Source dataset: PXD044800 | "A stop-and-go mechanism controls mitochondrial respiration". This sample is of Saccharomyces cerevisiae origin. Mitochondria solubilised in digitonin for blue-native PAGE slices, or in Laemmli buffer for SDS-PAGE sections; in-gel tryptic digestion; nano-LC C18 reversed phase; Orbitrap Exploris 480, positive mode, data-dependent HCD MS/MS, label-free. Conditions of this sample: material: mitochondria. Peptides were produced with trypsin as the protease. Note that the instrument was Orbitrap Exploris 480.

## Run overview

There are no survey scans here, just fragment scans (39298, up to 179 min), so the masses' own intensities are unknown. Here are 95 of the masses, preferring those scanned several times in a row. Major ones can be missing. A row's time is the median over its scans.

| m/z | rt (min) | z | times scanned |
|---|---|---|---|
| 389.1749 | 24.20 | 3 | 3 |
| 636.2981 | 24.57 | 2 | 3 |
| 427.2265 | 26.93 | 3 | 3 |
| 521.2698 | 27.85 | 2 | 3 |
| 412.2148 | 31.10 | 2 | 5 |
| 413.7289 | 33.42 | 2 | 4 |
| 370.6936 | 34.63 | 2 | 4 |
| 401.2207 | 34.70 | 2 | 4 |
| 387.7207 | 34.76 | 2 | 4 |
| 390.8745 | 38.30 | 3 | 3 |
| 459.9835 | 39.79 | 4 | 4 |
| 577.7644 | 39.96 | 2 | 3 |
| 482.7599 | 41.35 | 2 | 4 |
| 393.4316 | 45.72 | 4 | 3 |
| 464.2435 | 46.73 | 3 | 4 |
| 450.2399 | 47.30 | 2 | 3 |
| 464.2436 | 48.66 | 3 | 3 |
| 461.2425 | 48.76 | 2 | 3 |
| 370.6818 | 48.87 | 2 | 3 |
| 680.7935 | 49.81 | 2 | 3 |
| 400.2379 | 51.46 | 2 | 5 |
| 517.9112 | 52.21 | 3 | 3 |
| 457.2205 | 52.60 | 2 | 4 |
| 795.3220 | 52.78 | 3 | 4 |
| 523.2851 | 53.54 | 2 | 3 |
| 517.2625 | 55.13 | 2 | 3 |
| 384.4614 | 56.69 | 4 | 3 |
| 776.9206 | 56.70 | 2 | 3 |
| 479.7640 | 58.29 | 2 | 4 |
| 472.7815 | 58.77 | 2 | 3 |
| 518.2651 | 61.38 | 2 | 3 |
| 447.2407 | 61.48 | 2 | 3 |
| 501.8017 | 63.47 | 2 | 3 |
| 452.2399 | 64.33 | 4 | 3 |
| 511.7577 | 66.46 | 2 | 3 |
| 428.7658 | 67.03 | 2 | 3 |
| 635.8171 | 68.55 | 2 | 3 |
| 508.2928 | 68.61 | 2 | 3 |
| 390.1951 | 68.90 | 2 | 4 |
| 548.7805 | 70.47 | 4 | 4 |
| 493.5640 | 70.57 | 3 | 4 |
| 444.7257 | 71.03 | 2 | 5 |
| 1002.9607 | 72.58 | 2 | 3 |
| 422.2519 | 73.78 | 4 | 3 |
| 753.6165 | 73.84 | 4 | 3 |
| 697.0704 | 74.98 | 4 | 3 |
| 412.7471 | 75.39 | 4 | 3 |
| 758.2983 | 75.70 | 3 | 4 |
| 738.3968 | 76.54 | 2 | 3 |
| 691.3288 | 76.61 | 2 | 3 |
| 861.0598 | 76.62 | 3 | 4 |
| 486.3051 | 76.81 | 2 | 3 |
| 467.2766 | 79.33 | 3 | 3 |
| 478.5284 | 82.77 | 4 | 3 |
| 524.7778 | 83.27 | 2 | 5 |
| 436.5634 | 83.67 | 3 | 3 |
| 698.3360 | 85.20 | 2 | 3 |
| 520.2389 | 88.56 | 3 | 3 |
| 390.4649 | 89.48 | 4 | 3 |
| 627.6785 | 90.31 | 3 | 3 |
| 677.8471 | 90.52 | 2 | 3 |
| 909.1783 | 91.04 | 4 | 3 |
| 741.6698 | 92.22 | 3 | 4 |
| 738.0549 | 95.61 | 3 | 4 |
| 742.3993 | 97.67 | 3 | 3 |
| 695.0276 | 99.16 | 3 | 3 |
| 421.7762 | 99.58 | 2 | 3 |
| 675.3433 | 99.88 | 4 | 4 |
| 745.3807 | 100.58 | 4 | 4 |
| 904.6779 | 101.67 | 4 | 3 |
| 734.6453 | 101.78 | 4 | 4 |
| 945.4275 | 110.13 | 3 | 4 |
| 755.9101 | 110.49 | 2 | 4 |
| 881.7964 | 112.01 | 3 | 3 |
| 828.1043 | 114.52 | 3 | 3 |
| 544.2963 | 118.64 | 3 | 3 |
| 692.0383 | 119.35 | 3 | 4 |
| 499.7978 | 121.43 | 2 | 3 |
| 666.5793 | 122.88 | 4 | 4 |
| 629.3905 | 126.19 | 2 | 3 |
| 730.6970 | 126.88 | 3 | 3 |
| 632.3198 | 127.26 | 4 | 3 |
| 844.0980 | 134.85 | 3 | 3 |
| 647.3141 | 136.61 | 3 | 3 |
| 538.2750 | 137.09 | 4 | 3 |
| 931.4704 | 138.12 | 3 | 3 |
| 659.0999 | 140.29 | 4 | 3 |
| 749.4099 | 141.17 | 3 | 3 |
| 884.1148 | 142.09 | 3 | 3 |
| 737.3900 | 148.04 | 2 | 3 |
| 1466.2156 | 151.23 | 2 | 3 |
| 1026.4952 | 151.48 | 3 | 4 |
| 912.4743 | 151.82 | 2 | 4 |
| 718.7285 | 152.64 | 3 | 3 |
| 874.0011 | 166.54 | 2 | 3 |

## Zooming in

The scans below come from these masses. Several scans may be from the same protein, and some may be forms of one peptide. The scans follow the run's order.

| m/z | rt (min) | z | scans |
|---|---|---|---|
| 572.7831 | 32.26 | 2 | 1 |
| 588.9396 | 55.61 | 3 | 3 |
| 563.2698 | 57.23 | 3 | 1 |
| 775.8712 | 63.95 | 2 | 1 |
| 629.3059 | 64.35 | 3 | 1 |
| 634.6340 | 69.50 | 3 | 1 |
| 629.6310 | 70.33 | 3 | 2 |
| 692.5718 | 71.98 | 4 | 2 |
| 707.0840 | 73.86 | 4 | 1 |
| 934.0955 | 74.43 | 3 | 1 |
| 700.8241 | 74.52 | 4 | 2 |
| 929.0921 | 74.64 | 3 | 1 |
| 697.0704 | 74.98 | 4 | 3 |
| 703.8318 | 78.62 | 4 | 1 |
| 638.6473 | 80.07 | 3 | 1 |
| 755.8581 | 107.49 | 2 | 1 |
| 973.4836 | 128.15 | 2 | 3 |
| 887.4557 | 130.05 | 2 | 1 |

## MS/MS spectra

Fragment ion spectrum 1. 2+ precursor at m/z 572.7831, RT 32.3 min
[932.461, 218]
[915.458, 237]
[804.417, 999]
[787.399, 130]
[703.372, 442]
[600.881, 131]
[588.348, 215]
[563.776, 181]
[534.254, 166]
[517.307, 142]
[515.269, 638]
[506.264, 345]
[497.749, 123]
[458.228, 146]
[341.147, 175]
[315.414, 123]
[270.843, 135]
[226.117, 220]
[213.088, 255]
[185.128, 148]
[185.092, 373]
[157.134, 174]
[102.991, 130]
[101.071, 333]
Call: DPQTDADRVK, secure
Protein: Cytochrome b-c1 complex subunit Rieske, mitochondrial (RIP1, P08067)
Assigned peaks: {"101.071": "imm(Q)", "185.092": "a2", "213.088": "b2", "226.117": "int PQ", "341.147": "b3", "458.228": "y8-NH3 2+", "506.264": "y9-H2O 2+", "515.269": "y9 2+", "517.307": "y4", "563.776": "precursor-H2O 2+", "588.348": "y5", "703.372": "y6", "787.399": "y7-NH3", "804.417": "y7", "915.458": "y8-NH3"}

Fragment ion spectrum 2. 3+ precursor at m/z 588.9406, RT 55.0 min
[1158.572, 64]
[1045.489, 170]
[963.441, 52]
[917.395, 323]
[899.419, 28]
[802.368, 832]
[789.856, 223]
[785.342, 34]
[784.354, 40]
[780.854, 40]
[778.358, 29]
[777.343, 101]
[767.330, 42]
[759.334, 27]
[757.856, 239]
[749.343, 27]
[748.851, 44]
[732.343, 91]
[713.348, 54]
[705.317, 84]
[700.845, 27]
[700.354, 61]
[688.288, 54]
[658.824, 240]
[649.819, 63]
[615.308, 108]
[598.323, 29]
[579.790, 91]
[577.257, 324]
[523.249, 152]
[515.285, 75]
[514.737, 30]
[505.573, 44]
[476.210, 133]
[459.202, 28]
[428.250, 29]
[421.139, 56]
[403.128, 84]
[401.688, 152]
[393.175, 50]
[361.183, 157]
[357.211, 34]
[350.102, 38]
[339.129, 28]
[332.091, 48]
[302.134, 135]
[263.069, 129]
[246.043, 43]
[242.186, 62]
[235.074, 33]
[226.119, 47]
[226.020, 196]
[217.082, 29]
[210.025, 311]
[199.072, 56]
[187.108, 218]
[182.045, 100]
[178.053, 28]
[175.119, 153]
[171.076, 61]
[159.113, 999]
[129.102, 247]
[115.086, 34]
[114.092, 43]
Call: SVDM(+15.99)SALKDPQTDADR, secure
Protein: Cytochrome b-c1 complex subunit Rieske, mitochondrial (RIP1, P08067)
Assigned peaks: {"159.113": "a2", "175.119": "y1", "187.108": "b2", "199.072": "int TD-H2O", "217.082": "int TD", "226.119": "int PQ", "235.074": "int M(+15.99)S", "242.186": "int LK", "263.069": "int DM(+15.99)", "302.134": "b3", "332.091": "int DM(+15.99)S-H2O", "350.102": "int DM(+15.99)S", "357.211": "int LKD", "361.183": "y3", "393.175": "y7-NH3 2+", "401.688": "y7 2+", "421.139": "int DM(+15.99)SA", "428.250": "int ALKD", "459.202": "y8 2+", "476.210": "y4", "514.737": "y9-NH3 2+", "523.249": "y9 2+", "577.257": "y5", "579.790": "y10 2+", "615.308": "y11 2+", "649.819": "y12-H2O 2+", "658.824": "y12 2+", "688.288": "y6-NH3", "705.317": "y6", "732.343": "y13 2+", "757.856": "y14-CH4SO 2+", "780.854": "y14-H2O 2+", "784.354": "y7-H2O", "785.342": "y7-NH3", "789.856": "y14 2+", "802.368": "y7", "917.395": "y8", "963.441": "b9", "1045.489": "y9", "1158.572": "y10"}

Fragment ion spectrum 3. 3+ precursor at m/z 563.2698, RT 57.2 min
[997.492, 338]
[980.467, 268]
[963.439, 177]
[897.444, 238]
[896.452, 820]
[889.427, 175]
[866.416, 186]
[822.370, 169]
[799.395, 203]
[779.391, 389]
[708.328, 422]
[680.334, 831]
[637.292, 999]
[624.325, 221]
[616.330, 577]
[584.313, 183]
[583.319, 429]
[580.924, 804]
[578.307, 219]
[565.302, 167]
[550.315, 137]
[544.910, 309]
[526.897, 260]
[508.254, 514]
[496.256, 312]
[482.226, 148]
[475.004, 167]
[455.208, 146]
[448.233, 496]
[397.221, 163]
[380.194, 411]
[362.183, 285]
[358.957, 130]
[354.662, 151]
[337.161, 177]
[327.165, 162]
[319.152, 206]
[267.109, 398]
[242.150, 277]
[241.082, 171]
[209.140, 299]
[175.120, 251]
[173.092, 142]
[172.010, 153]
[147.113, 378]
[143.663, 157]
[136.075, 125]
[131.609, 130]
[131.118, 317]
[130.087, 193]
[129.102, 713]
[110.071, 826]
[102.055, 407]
Call: HEIQEANSVDM(+15.99)SALK, secure
Protein: Cytochrome b-c1 complex subunit Rieske, mitochondrial (RIP1, P08067)
Assigned peaks: {"102.055": "imm(E)", "110.071": "imm(H)", "129.102": "y1-H2O", "130.087": "y1-NH3", "147.113": "y1", "242.150": "int IQ", "267.109": "b2", "319.152": "b5 2+", "362.183": "b3-H2O", "380.194": "b3", "455.208": "b8 2+", "482.226": "y9-NH3 2+", "508.254": "b4", "565.302": "y5", "616.330": "y6-CH4SO", "637.292": "b5", "680.334": "y6", "708.328": "b6", "779.391": "y7", "822.370": "b7", "866.416": "y8", "963.439": "y9-NH3", "980.467": "y9"}

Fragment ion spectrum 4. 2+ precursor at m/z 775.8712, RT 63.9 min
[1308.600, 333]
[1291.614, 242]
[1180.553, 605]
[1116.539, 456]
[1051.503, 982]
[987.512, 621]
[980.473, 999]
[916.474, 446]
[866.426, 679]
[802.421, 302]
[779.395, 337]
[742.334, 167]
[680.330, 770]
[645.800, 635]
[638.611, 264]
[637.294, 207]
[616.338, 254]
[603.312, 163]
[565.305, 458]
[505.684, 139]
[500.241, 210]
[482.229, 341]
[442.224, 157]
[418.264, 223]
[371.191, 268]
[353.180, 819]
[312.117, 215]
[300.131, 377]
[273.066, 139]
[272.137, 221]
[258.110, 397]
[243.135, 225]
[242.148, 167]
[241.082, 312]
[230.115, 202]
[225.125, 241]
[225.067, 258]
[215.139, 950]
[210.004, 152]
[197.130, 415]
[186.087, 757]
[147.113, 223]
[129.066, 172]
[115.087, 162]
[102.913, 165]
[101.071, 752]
Against scan 3, the neutral mass is about 137.06 Da lighter. Shared peaks include scan 3's y1, y5, y6, y7, y8 and y9. Moved by the same mass: that scan's b3 to 243.135 (b2 here), b4 to 371.191 (b3 here), b5 to 500.241 (b4 here).
Call: EIQEANSVDM(+15.99)SALK, secure
Protein: Cytochrome b-c1 complex subunit Rieske, mitochondrial (RIP1, P08067)
Assigned peaks: {"101.071": "imm(Q)", "147.113": "y1", "186.087": "int AN", "215.139": "a2", "225.125": "b2-H2O", "230.115": "int QE-CO", "242.148": "int IQ", "243.135": "b2", "258.110": "int QE", "353.180": "b3-H2O", "371.191": "b3", "418.264": "y4", "482.229": "b4-H2O", "500.241": "b4", "565.305": "y5", "645.800": "y12-H2O 2+", "680.330": "y6", "779.395": "y7", "866.426": "y8", "916.474": "y9-CH4SO", "980.473": "y9", "987.512": "y10-CH4SO", "1051.503": "y10", "1180.553": "y11", "1308.600": "y12"}

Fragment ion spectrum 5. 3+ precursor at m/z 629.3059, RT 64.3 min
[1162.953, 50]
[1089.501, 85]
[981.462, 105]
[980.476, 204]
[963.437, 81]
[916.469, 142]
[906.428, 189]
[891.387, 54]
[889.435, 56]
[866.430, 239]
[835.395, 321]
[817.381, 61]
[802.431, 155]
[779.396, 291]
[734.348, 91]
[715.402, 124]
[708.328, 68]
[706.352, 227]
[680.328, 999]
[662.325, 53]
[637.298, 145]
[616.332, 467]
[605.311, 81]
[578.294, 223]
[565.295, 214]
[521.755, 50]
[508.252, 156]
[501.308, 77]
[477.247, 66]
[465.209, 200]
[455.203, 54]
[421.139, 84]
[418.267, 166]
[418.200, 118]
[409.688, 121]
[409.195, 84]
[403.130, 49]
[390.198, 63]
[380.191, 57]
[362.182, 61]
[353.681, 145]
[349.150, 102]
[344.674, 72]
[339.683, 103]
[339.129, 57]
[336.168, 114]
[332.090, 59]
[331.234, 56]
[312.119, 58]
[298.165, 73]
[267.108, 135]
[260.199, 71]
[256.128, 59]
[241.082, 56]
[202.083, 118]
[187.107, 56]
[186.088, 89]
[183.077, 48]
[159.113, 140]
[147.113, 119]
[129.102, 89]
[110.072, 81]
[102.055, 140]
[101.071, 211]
Compared with scan 3, this peptide measures about 198.11 Da heavier. Shared peaks include that scan's y1, y5, y6, y7, y8 and y9. Shifted by that mass, divided by the ion's charge: that scan's b2 to 465.209 (b4 here), b3 to 578.294 (b5 here), b4 to 706.352 (b6 here), b5 to 835.395 (b7 here), b5 2+ to 418.200 (b7 2+ here).
Call: TPHEIQEANSVDM(+15.99)SALK, secure
Protein: Cytochrome b-c1 complex subunit Rieske, mitochondrial (RIP1, P08067)
Assigned peaks: {"101.071": "imm(Q)", "102.055": "imm(E)", "110.072": "imm(H)", "129.102": "y1-H2O", "147.113": "y1", "159.113": "int SV-CO", "186.088": "int AN", "187.107": "int SV", "202.083": "int NS", "260.199": "y2", "267.108": "int HE", "331.234": "y3", "336.168": "b3", "344.674": "b6-H2O 2+", "353.681": "b6 2+", "362.182": "int HEI-H2O", "380.191": "int HEI", "390.198": "y7 2+", "409.195": "b7-H2O 2+", "409.688": "b7-NH3 2+", "418.200": "b7 2+", "418.267": "y4", "421.139": "int DM(+15.99)SA", "465.209": "b4", "477.247": "int PHEI", "508.252": "int HEIQ", "565.295": "y5", "578.294": "b5", "616.332": "y6-CH4SO", "662.325": "y6-H2O", "680.328": "y6", "706.352": "b6", "715.402": "y7-CH4SO", "734.348": "int PHEIQE", "779.396": "y7", "802.431": "y8-CH4SO", "817.381": "b7-H2O", "835.395": "b7", "866.430": "y8", "906.428": "b8", "916.469": "y9-CH4SO", "963.437": "y9-NH3", "980.476": "y9", "1089.501": "b10-H2O"}

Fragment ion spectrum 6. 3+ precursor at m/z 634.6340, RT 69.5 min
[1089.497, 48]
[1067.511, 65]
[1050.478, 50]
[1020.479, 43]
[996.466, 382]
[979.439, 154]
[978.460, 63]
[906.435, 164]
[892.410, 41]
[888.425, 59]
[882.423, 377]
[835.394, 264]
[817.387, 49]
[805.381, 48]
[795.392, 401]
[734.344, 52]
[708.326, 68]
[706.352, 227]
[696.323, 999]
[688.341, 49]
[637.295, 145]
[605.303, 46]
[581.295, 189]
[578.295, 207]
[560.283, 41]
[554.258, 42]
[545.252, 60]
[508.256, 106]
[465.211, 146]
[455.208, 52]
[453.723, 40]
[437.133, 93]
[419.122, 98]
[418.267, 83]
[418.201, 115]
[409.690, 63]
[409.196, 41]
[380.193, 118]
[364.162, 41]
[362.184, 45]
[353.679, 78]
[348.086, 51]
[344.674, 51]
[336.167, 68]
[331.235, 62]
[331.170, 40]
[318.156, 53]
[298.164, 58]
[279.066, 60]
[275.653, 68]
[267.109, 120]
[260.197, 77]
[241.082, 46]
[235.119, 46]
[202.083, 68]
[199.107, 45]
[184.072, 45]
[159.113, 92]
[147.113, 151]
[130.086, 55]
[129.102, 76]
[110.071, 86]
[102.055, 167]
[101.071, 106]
Relative to scan 5, the neutral mass is about 15.98 Da heavier. Recurring here: that scan's b6 2+, b7, b7 2+, b8, y1, y2, y3 and y4. Moved by the same mass: scan 5's y6 to 696.323, y7 to 795.392, y8 to 882.423, y9 to 996.466.
Call: TPHEIQEANSVDM(+31.99)SALK, probable
Protein: Cytochrome b-c1 complex subunit Rieske, mitochondrial (RIP1, P08067)
Assigned peaks: {"101.071": "imm(Q)", "102.055": "imm(E)", "110.071": "imm(H)", "129.102": "y1-H2O", "130.086": "y1-NH3", "147.113": "y1", "184.072": "int NS-H2O", "199.107": "b2", "202.083": "int NS", "235.119": "int PH", "260.197": "y2", "267.109": "int HE", "279.066": "int DM(+31.99)", "318.156": "b3-H2O", "331.235": "y3", "336.167": "b3", "344.674": "b6-H2O 2+", "353.679": "b6 2+", "362.184": "int HEI-H2O", "364.162": "int PHE", "380.193": "int HEI", "409.196": "b7-H2O 2+", "409.690": "b7-NH3 2+", "418.201": "b7 2+", "418.267": "y4", "437.133": "int DM(+31.99)SA", "453.723": "b8 2+", "465.211": "b4", "545.252": "b10-H2O 2+", "554.258": "b10 2+", "560.283": "b5-H2O", "578.295": "b5", "581.295": "y5", "605.303": "int PHEIQ", "688.341": "b6-H2O", "696.323": "y6", "706.352": "b6", "734.344": "int PHEIQE", "795.392": "y7", "817.387": "b7-H2O", "835.394": "b7", "882.423": "y8", "888.425": "b8-H2O", "892.410": "y16-NH3 2+", "906.435": "b8", "978.460": "y9-H2O", "979.439": "y9-NH3", "996.466": "y9", "1020.479": "b9", "1050.478": "y10-NH3", "1067.511": "y10", "1089.497": "b10-H2O"}

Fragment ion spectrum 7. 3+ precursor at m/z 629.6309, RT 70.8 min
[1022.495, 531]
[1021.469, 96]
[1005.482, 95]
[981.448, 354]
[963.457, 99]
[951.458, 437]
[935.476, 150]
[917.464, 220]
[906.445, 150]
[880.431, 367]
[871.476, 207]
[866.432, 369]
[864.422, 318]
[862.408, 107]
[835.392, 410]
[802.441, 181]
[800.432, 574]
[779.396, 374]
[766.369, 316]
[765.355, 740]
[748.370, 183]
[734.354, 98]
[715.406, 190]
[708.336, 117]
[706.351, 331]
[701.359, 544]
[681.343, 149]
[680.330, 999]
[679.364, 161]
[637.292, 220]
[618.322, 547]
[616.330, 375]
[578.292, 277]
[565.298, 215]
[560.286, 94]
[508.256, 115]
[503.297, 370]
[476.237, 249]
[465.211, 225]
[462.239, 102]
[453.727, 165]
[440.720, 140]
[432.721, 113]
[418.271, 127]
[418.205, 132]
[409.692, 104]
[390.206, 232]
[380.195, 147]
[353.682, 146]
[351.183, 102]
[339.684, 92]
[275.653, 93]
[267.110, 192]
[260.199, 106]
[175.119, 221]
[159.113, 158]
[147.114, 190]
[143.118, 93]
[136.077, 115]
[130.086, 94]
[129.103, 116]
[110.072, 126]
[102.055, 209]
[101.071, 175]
Against scan 5, the neutral mass is about 0.98 Da heavier. Shared peaks include scan 5's y1, y2, y4, y5, y6, y7, y7 2+ and y8. Shifted by that mass: scan 5's y9 to 981.448.
Call: TPHEIQEAN(+0.98)SVDM(+15.99)SALK, secure
Protein: Cytochrome b-c1 complex subunit Rieske, mitochondrial (RIP1, P08067)
Assigned peaks: {"101.071": "imm(Q)", "102.055": "imm(E)", "110.072": "imm(H)", "129.103": "y1-H2O", "130.086": "y1-NH3", "147.114": "y1", "260.199": "y2", "353.682": "b6 2+", "380.195": "int HEI", "390.206": "y7 2+", "409.692": "b7-NH3 2+", "418.205": "b7 2+", "418.271": "y4", "453.727": "b8 2+", "465.211": "b4", "508.256": "int HEIQ", "560.286": "b5-H2O", "565.298": "y5", "578.292": "b5", "616.330": "y6-CH4SO", "680.330": "y6", "706.351": "b6", "715.406": "y7-CH4SO", "734.354": "int PHEIQE", "779.396": "y7", "835.392": "b7", "866.432": "y8", "906.445": "b8", "917.464": "y9-CH4SO", "963.457": "y9-H2O", "981.448": "y9", "1021.469": "b9"}

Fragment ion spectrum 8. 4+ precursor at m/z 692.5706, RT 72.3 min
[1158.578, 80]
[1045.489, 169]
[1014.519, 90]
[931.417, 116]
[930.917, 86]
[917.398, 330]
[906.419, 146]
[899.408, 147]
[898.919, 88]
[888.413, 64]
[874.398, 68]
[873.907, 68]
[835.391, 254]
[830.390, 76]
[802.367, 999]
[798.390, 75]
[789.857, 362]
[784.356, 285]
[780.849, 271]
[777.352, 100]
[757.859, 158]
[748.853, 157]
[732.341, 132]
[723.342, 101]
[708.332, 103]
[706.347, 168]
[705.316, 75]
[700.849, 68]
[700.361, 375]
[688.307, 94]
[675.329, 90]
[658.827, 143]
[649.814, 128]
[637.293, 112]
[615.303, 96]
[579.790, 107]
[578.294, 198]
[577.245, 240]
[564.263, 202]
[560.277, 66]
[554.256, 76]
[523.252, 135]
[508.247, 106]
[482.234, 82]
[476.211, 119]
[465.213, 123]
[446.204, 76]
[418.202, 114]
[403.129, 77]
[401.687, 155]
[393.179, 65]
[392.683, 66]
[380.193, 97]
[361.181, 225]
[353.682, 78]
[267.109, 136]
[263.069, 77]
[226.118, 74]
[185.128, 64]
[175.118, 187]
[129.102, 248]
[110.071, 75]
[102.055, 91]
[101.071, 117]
Call: TPHEIQEAN(-17.03)SVDM(+15.99)SALKDPQTDADR, outside chance
Protein: Cytochrome b-c1 complex subunit Rieske, mitochondrial (RIP1, P08067), if the peptide is right
Assigned peaks: {"101.071": "imm(Q)", "102.055": "imm(E)", "110.071": "imm(H)", "175.118": "y1", "185.128": "int AL", "226.118": "int PQ", "263.069": "int DM(+15.99)", "267.109": "int HE", "353.682": "b6 2+", "361.181": "y3", "380.193": "int HEI", "392.683": "y7-H2O 2+", "393.179": "y7-NH3 2+", "401.687": "y7 2+", "418.202": "b7 2+", "465.213": "b4", "476.211": "y4", "508.247": "int HEIQ", "523.252": "y9 2+", "560.277": "b5-H2O", "578.294": "b5", "579.790": "y10 2+", "615.303": "y11 2+", "649.814": "y12-H2O 2+", "658.827": "y12 2+", "688.307": "b19 3+", "705.316": "y6", "706.347": "b6", "723.342": "y13-H2O 2+", "732.341": "y13 2+", "757.859": "y14-CH4SO 2+", "780.849": "y14-H2O 2+", "784.356": "y7-H2O", "789.857": "y14 2+", "802.367": "y7", "830.390": "y15-H2O 2+", "835.391": "b7", "873.907": "y16-H2O 2+", "874.398": "y16-NH3 2+", "888.413": "b8-H2O", "906.419": "b8", "917.398": "y8", "931.417": "y17 2+", "1045.489": "y9", "1158.578": "y10"}

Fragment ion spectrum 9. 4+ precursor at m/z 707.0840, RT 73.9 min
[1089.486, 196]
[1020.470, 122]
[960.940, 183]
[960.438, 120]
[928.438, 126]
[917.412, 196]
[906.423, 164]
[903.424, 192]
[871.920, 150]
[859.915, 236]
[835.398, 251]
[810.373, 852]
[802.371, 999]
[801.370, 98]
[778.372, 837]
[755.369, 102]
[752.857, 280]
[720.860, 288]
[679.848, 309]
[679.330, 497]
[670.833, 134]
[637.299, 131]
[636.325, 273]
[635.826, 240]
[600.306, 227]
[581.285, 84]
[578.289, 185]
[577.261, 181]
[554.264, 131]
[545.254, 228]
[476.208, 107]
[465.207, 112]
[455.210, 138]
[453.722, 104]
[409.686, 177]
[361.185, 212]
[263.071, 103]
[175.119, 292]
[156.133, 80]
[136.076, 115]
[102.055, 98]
Call: TPHEIQEANSVDMSALK(+57.02)DPQTDADR, outside chance
Protein: Cytochrome b-c1 complex subunit Rieske, mitochondrial (RIP1, P08067), if the peptide is right
Assigned peaks: {"102.055": "imm(E)", "175.119": "y1", "361.185": "y3", "409.686": "b7-NH3 2+", "453.722": "b8 2+", "465.207": "b4", "476.208": "y4", "545.254": "b10-H2O 2+", "554.264": "b10 2+", "577.261": "y5", "578.289": "b5", "752.857": "y13 2+", "801.370": "y14-H2O 2+", "802.371": "y7", "810.373": "y14 2+", "835.398": "b7", "859.915": "y15 2+", "903.424": "y16 2+", "906.423": "b8", "917.412": "y8", "960.438": "y17 2+", "960.940": "y17 2+ 13C", "1020.470": "b9", "1089.486": "b10-H2O"}

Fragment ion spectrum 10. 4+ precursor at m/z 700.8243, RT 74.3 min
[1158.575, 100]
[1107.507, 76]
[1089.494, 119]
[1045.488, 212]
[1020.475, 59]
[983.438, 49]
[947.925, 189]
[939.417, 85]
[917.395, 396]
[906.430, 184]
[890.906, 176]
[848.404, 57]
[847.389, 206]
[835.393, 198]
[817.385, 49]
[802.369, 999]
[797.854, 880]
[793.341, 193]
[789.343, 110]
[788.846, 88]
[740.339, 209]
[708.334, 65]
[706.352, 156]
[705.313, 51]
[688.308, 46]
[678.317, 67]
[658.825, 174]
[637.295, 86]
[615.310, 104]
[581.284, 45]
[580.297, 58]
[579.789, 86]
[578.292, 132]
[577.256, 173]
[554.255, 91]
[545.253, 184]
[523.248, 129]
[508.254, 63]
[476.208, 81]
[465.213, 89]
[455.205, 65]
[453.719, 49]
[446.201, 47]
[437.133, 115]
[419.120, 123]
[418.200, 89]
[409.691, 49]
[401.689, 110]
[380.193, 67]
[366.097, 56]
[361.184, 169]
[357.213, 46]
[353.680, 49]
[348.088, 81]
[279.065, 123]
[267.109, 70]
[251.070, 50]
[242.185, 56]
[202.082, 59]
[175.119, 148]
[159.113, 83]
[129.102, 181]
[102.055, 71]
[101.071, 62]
Compared with scan 6, the neutral mass is about 898.39 Da heavier. The peaks in common include that scan's b6, b6 2+, b7, b7 2+, b8, b8 2+, b9 and b10 2+. Shifted by that mass: scan 6's y1 to 1045.488 (y9 here), y2 to 1158.575 (y10 here).
Call: TPHEIQEANSVDM(+31.99)SALKDPQTDADR, probable
Protein: Cytochrome b-c1 complex subunit Rieske, mitochondrial (RIP1, P08067)
Assigned peaks: {"101.071": "imm(Q)", "102.055": "imm(E)", "175.119": "y1", "202.082": "int NS", "242.185": "int LK", "251.070": "int M(+31.99)S", "267.109": "int HE", "279.065": "int DM(+31.99)", "348.088": "int DM(+31.99)S-H2O", "353.680": "b6 2+", "357.213": "int LKD", "361.184": "y3", "366.097": "int DM(+31.99)S", "380.193": "int HEI", "401.689": "y7 2+", "409.691": "b7-NH3 2+", "418.200": "b7 2+", "437.133": "int DM(+31.99)SA", "453.719": "b8 2+", "465.213": "b4", "476.208": "y4", "508.254": "int HEIQ", "523.248": "y9 2+", "545.253": "b10-H2O 2+", "554.255": "b10 2+", "577.256": "y5", "578.292": "b5", "579.789": "y10 2+", "615.310": "y11 2+", "658.825": "y12 2+", "705.313": "y6", "706.352": "b6", "740.339": "y13 2+", "788.846": "y14-H2O 2+", "789.343": "y14-NH3 2+", "797.854": "y14 2+", "802.369": "y7", "817.385": "b7-H2O", "835.393": "b7", "847.389": "y15 2+", "890.906": "y16 2+", "906.430": "b8", "917.395": "y8", "939.417": "y17-NH3 2+", "947.925": "y17 2+", "983.438": "y18 2+", "1020.475": "b9", "1045.488": "y9", "1089.494": "b10-H2O", "1107.507": "b10", "1158.575": "y10"}

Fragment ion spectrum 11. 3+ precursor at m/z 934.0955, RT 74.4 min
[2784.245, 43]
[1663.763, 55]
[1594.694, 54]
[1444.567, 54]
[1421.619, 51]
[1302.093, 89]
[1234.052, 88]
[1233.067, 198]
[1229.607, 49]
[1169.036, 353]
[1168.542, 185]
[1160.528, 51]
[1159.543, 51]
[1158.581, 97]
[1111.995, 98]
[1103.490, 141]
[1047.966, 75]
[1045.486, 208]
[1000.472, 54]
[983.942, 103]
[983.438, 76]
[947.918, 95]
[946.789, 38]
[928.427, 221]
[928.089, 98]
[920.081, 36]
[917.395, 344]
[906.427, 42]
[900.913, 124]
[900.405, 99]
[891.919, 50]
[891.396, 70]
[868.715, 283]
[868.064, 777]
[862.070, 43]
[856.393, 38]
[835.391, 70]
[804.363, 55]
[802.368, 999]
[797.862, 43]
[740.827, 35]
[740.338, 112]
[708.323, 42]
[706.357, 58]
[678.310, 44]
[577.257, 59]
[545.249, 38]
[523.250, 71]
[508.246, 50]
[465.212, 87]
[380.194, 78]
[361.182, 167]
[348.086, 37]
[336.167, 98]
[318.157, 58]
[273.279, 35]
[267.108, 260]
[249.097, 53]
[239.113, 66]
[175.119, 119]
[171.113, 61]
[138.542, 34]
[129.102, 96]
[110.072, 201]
The same neutral mass as scan 10, at another charge and at about the same time. Shared peaks include scan 10's y8, y9, y9 2+, y10, y13 2+, y14 2+, y17 2+ and y18 2+.
Call: TPHEIQEANSVDM(+31.99)SALKDPQTDADR, probable
Protein: Cytochrome b-c1 complex subunit Rieske, mitochondrial (RIP1, P08067)
Assigned peaks: {"110.072": "imm(H)", "171.113": "a2", "175.119": "y1", "239.113": "int HE-CO", "249.097": "int HE-H2O", "267.108": "int HE", "318.157": "b3-H2O", "336.167": "b3", "361.182": "y3", "380.194": "int HEI", "465.212": "b4", "523.250": "y9 2+", "545.249": "b10-H2O 2+", "577.257": "y5", "706.357": "b6", "740.338": "y13 2+", "797.862": "y14 2+", "802.368": "y7", "835.391": "b7", "868.064": "y23 3+", "906.427": "b8", "917.395": "y8", "928.089": "precursor-H2O 3+", "928.427": "precursor-NH3 3+", "947.918": "y17 2+", "983.438": "y18 2+", "983.942": "y18 2+ 13C", "1045.486": "y9", "1047.966": "y19 2+", "1103.490": "b20-H2O 2+", "1111.995": "y20 2+", "1158.581": "y10", "1159.543": "y21-H2O 2+", "1168.542": "y21 2+", "1169.036": "y21 2+ 13C", "1229.607": "y11", "1233.067": "y22 2+", "1594.694": "y14"}

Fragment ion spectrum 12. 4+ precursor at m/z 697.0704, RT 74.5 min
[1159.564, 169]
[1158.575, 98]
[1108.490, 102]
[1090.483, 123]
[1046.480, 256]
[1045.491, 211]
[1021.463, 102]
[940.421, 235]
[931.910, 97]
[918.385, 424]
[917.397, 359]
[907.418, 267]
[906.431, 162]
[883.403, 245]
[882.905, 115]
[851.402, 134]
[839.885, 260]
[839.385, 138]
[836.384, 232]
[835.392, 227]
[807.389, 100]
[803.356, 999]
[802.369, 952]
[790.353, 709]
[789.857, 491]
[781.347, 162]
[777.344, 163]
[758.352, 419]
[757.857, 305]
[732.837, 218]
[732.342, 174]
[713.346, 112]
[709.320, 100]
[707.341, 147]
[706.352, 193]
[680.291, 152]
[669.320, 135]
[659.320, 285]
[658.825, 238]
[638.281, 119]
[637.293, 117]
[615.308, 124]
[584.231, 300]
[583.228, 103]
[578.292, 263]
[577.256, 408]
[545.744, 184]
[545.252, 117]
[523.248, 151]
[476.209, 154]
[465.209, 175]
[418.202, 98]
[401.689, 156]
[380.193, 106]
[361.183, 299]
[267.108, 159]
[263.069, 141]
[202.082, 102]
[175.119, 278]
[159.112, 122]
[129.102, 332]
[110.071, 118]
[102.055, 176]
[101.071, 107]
Compared with scan 7, this peptide measures about 898.38 Da heavier. The peaks in common include scan 7's b4, b5, b6, b7, b7 2+, b8 and b9. Moved by the same mass, divided by the ion's charge: scan 7's y1 to 1045.491 (y9 here), y2 to 1158.575 (y10 here), y7 2+ to 839.385 (y15 2+ here).
Call: TPHEIQEAN(+0.98)SVDM(+15.99)SALKDPQTDADR, secure
Protein: Cytochrome b-c1 complex subunit Rieske, mitochondrial (RIP1, P08067)
Assigned peaks: {"101.071": "imm(Q)", "102.055": "imm(E)", "110.071": "imm(H)", "175.119": "y1", "263.069": "int DM(+15.99)", "267.108": "int HE", "361.183": "y3", "380.193": "int HEI", "401.689": "y7 2+", "418.202": "b7 2+", "465.209": "b4", "476.209": "y4", "523.248": "y9 2+", "545.744": "b10-H2O 2+", "577.256": "y5", "578.292": "b5", "615.308": "y11 2+", "658.825": "y12 2+", "706.352": "b6", "732.342": "y13 2+", "732.837": "y13 2+ 13C", "757.857": "y14-CH4SO 2+", "758.352": "y14-CH4SO 2+ 13C", "781.347": "y14-NH3 2+", "789.857": "y14 2+", "790.353": "y14 2+ 13C", "802.369": "y7", "807.389": "y15-CH4SO 2+", "835.392": "b7", "839.385": "y15 2+", "839.885": "y15 2+ 13C", "882.905": "y16 2+", "906.431": "b8", "917.397": "y8", "931.910": "y17-NH3 2+", "940.421": "y17 2+", "1021.463": "b9", "1045.491": "y9", "1090.483": "b10-H2O", "1108.490": "b10", "1158.575": "y10"}

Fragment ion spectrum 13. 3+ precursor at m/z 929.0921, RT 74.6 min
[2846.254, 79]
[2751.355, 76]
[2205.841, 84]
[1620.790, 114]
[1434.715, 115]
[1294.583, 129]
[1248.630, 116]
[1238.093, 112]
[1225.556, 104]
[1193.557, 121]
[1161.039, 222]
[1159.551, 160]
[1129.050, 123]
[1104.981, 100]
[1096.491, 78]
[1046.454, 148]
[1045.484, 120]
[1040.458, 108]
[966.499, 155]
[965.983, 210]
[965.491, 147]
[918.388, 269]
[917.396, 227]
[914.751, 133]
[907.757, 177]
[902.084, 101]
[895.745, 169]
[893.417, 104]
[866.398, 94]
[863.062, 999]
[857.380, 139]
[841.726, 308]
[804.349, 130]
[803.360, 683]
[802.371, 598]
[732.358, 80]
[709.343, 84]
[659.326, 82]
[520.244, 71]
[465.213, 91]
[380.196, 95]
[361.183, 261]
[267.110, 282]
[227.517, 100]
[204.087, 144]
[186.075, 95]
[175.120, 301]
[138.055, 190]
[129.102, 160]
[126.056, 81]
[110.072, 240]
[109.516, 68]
The same neutral mass as scan 12, in a different charge state and at about the same time. The peaks in common include that scan's b4, y1, y3, y7, y8, y9 and y13 2+.
Call: TPHEIQEAN(+0.98)SVDM(+15.99)SALKDPQTDADR, uncertain; else TPHEIQ(+0.98)EANSVDM(+15.99)SALKDPQTDADR, outside chance; else TPHEIQEANSVDM(+15.99)SALKDPQ(+0.98)TDADR, outside chance
Protein: Cytochrome b-c1 complex subunit Rieske, mitochondrial (RIP1, P08067), if the peptide is right
Assigned peaks (top candidate): {"110.072": "imm(H)", "175.120": "y1", "361.183": "y3", "380.196": "int HEI", "465.213": "b4", "732.358": "y13 2+", "802.371": "y7", "863.062": "y23 3+", "907.757": "precursor-CH4SO 3+", "917.396": "y8", "1040.458": "y19 2+", "1045.484": "y9", "1096.491": "b20-NH3 2+", "1161.039": "y21 2+", "1193.557": "y22-CH4SO 2+", "1225.556": "y22 2+"}

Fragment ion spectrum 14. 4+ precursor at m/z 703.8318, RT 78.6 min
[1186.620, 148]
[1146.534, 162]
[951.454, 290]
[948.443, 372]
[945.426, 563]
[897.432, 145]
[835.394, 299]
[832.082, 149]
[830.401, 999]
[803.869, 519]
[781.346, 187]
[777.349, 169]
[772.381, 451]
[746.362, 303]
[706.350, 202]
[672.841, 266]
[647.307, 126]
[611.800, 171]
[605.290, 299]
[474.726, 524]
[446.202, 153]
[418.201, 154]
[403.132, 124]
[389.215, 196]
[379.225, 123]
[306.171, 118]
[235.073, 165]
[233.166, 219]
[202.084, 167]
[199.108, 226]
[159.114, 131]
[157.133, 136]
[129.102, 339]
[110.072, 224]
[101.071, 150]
Call: no confident match

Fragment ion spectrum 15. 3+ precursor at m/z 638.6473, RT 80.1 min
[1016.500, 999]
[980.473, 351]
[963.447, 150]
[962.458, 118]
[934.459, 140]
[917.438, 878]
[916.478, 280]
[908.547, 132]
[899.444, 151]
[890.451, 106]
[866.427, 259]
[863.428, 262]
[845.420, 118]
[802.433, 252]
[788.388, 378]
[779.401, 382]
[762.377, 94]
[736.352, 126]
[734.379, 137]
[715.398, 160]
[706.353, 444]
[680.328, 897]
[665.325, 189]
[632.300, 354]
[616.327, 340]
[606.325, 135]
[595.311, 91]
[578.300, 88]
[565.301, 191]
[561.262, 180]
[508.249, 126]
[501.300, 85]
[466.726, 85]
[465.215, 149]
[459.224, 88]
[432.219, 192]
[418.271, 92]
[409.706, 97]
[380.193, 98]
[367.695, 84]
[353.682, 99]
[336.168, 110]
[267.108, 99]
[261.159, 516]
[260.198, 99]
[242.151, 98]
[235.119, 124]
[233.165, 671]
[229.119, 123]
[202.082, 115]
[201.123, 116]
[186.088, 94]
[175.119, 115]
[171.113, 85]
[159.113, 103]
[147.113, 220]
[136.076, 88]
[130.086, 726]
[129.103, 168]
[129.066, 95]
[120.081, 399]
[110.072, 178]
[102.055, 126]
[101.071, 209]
Call: none found

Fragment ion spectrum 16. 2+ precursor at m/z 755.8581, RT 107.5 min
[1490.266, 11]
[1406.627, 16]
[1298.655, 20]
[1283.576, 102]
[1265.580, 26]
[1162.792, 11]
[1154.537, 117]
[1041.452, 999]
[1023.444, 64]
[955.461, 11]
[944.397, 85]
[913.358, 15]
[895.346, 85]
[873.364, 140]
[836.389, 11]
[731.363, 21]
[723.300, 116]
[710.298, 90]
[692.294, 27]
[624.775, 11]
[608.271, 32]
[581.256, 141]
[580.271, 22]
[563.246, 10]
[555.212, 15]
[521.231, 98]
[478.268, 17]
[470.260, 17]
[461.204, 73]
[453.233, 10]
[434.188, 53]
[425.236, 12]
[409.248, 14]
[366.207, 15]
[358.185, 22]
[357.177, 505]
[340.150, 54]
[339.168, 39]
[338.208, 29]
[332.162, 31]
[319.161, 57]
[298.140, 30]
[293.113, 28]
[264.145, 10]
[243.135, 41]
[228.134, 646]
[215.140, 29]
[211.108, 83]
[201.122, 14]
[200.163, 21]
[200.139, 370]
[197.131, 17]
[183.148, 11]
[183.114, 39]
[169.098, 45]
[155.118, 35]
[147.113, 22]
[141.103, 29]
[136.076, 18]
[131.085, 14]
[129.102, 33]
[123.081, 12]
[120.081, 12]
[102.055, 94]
Call: NLEIPAYEFDGDK, secure
Protein: Cytochrome b-c1 complex subunit Rieske, mitochondrial (RIP1, P08067)
Assigned peaks: {"102.055": "imm(E)", "120.081": "imm(F)", "129.102": "y1-H2O", "136.076": "imm(Y)", "141.103": "int PA-CO", "147.113": "y1", "169.098": "int PA", "200.139": "a2", "211.108": "b2-NH3", "215.140": "int LE-CO", "228.134": "b2", "243.135": "int LE", "293.113": "int YE", "319.161": "y3", "332.162": "int PAY", "339.168": "b3-H2O", "340.150": "b3-NH3", "357.177": "b3", "434.188": "y4", "453.233": "b4-NH3", "461.204": "int PAYE", "470.260": "b4", "521.231": "y9 2+", "555.212": "int YEFD", "563.246": "y5-H2O", "581.256": "y5", "608.271": "int PAYEF", "692.294": "y6-H2O", "710.298": "y6", "723.300": "int PAYEFD", "873.364": "y7", "944.397": "y8", "1023.444": "y9-H2O", "1041.452": "y9", "1154.537": "y10", "1265.580": "y11-H2O", "1283.576": "y11"}

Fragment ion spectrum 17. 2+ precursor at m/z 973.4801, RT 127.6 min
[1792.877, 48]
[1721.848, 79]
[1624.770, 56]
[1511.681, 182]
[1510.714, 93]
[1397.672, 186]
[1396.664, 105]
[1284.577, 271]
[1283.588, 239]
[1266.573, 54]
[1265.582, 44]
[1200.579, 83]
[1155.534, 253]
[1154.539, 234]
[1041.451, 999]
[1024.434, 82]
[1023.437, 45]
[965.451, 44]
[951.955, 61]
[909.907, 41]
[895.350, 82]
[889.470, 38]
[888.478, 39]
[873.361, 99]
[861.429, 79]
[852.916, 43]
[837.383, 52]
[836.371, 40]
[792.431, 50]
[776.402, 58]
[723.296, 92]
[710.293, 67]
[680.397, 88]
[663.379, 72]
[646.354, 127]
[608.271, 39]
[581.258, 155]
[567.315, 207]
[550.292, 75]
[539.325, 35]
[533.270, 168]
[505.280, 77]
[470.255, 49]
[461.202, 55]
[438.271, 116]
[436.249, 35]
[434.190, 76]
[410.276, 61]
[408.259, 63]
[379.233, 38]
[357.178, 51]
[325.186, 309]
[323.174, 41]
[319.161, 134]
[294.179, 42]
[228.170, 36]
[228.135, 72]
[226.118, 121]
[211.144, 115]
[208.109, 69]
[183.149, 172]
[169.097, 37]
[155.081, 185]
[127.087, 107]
Compared with scan 16, this peptide measures about 435.24 Da heavier. Shared peaks include scan 16's y3, y4, y5, y6, y7, y9, y10 and y11. Shifted by that mass: that scan's b2 to 663.379 (b7 here), b3 to 792.431 (b8 here).
Call: GPAPLNLEIPAYEFDGDK, secure
Protein: Cytochrome b-c1 complex subunit Rieske, mitochondrial (RIP1, P08067)
Assigned peaks: {"127.087": "a2", "155.081": "b2", "169.097": "int PA", "183.149": "int PL-CO", "208.109": "b3-H2O", "211.144": "int PL", "226.118": "b3", "228.135": "int LN", "319.161": "y3", "323.174": "b4", "325.186": "int PLN", "357.178": "int NLE", "379.233": "int PAPL", "408.259": "a5", "434.190": "y4", "436.249": "b5", "438.271": "int PLNL", "461.202": "int PAYE", "533.270": "b6-NH3", "550.292": "b6", "567.315": "int PLNLE", "581.258": "y5", "608.271": "int PAYEF", "646.354": "b7-NH3", "663.379": "b7", "680.397": "int PLNLEI", "710.293": "y6", "723.296": "int PAYEFD", "792.431": "b8", "873.361": "y7", "888.478": "b9-NH3", "1023.437": "y9-H2O", "1024.434": "y9-NH3", "1041.451": "y9", "1154.539": "y10", "1155.534": "y10 13C", "1265.582": "y11-H2O", "1266.573": "y11-NH3", "1283.588": "y11", "1396.664": "y12", "1510.714": "y13"}

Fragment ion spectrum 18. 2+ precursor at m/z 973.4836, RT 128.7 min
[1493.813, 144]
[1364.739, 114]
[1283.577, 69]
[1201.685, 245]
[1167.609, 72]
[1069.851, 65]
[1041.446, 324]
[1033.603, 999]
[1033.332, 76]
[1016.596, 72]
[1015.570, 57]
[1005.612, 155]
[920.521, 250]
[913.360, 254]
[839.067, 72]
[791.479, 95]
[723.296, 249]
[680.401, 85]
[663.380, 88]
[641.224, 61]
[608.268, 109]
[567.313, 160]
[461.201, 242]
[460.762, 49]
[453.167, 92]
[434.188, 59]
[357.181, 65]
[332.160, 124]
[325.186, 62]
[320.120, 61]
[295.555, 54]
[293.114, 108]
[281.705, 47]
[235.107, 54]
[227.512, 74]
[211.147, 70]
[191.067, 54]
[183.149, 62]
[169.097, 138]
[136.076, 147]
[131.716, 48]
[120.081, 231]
Call: KGPAPLNLEIPAYEFDGD, probable
Protein: Cytochrome b-c1 complex subunit Rieske, mitochondrial (RIP1, P08067)
Assigned peaks: {"120.081": "imm(F)", "136.076": "imm(Y)", "169.097": "b2-NH3", "191.067": "y2", "235.107": "int AY", "293.114": "int YE", "325.186": "int PLN", "332.160": "int PAY", "453.167": "y4", "460.762": "b9 2+", "461.201": "int PAYE", "567.313": "int PLNLE", "608.268": "int PAYEF", "680.401": "int PLNLEI", "723.296": "int PAYEFD", "791.479": "b8", "913.360": "y8", "920.521": "b9", "1005.612": "a10", "1016.596": "b10-NH3", "1033.603": "b10", "1201.685": "b12", "1364.739": "b13", "1493.813": "b14"}

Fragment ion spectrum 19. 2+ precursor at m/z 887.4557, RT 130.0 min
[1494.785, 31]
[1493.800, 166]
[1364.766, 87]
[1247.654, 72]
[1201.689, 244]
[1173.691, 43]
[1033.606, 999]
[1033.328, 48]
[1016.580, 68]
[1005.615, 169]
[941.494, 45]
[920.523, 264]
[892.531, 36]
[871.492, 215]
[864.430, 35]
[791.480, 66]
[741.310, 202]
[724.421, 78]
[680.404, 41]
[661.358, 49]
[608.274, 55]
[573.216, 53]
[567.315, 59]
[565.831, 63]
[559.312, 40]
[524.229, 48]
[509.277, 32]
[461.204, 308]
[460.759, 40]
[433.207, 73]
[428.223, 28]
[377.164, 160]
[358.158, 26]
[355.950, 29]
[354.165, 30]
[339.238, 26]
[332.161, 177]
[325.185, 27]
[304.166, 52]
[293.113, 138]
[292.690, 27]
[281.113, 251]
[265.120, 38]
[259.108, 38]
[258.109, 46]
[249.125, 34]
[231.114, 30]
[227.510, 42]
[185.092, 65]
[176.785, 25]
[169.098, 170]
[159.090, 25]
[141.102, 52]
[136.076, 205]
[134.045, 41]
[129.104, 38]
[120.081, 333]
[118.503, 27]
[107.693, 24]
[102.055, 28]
Against scan 18, the neutral mass is about 172.06 Da lighter. Recurring here: scan 18's b8, b9, b9 2+, b10, b12, b13 and b14. Shifted by that mass: that scan's y4 to 281.113 (y2 here), y8 to 741.310 (y6 here).
Call: KGPAPLNLEIPAYEFD, secure
Protein: Cytochrome b-c1 complex subunit Rieske, mitochondrial (RIP1, P08067)
Assigned peaks: {"102.055": "imm(E)", "120.081": "imm(F)", "134.045": "y1", "136.076": "imm(Y)", "169.098": "b2-NH3", "265.120": "int YE-CO", "281.113": "y2", "293.113": "int YE", "325.185": "int PLN", "332.161": "int PAY", "460.759": "b9 2+", "461.204": "int PAYE", "565.831": "b11 2+", "567.315": "int PLNLE", "573.216": "y4", "608.274": "int PAYEF", "661.358": "b7-NH3", "741.310": "y6", "791.480": "b8", "892.531": "a9", "920.523": "b9", "1005.615": "a10", "1016.580": "b10-NH3", "1033.606": "b10", "1173.691": "a12", "1201.689": "b12", "1364.766": "b13", "1493.800": "b14"}

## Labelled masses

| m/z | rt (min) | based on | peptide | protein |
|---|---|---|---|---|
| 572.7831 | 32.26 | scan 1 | DPQTDADRVK | RIP1 |
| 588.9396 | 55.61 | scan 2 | SVDM(+15.99)SALKDPQTDADR | RIP1 |
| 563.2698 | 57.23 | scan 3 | HEIQEANSVDM(+15.99)SALK | RIP1 |
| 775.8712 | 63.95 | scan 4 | EIQEANSVDM(+15.99)SALK | RIP1 |
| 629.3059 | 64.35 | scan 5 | TPHEIQEANSVDM(+15.99)SALK | RIP1 |
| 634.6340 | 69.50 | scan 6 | TPHEIQEANSVDM(+31.99)SALK | RIP1 |
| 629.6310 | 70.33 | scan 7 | TPHEIQEAN(+0.98)SVDM(+15.99)SALK | RIP1 |
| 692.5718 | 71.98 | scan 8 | TPHEIQEAN(-17.03)SVDM(+15.99)SALKDPQTDADR (only a guess) | RIP1, if the peptide is right |
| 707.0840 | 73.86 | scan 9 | TPHEIQEANSVDMSALK(+57.02)DPQTDADR (only a guess) | RIP1, if the peptide is right |
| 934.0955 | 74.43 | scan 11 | TPHEIQEANSVDM(+31.99)SALKDPQTDADR | RIP1 |
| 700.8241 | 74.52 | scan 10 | TPHEIQEANSVDM(+31.99)SALKDPQTDADR | RIP1 |
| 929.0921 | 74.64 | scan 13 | TPHEIQEAN(+0.98)SVDM(+15.99)SALKDPQTDADR (uncertain) | RIP1, if the peptide is right |
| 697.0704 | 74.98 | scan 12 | TPHEIQEAN(+0.98)SVDM(+15.99)SALKDPQTDADR | RIP1 |
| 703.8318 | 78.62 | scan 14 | unlabelled | - |
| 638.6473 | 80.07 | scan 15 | unlabelled | - |
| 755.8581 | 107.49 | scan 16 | NLEIPAYEFDGDK | RIP1 |
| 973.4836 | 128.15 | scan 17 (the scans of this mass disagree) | GPAPLNLEIPAYEFDGDK | RIP1 |
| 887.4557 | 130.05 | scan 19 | KGPAPLNLEIPAYEFD | RIP1 |

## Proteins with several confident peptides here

- Scans 1, 2, 3, 4, 5, 6, 7, 10, 11, 12, 16, 17, 18 and 19: 10 peptides of Cytochrome b-c1 complex subunit Rieske, mitochondrial (RIP1, P08067). These scans cover residues 122-148 and 193-211 of its 215 residues. Scans 8, 9 and 13 may belong here too.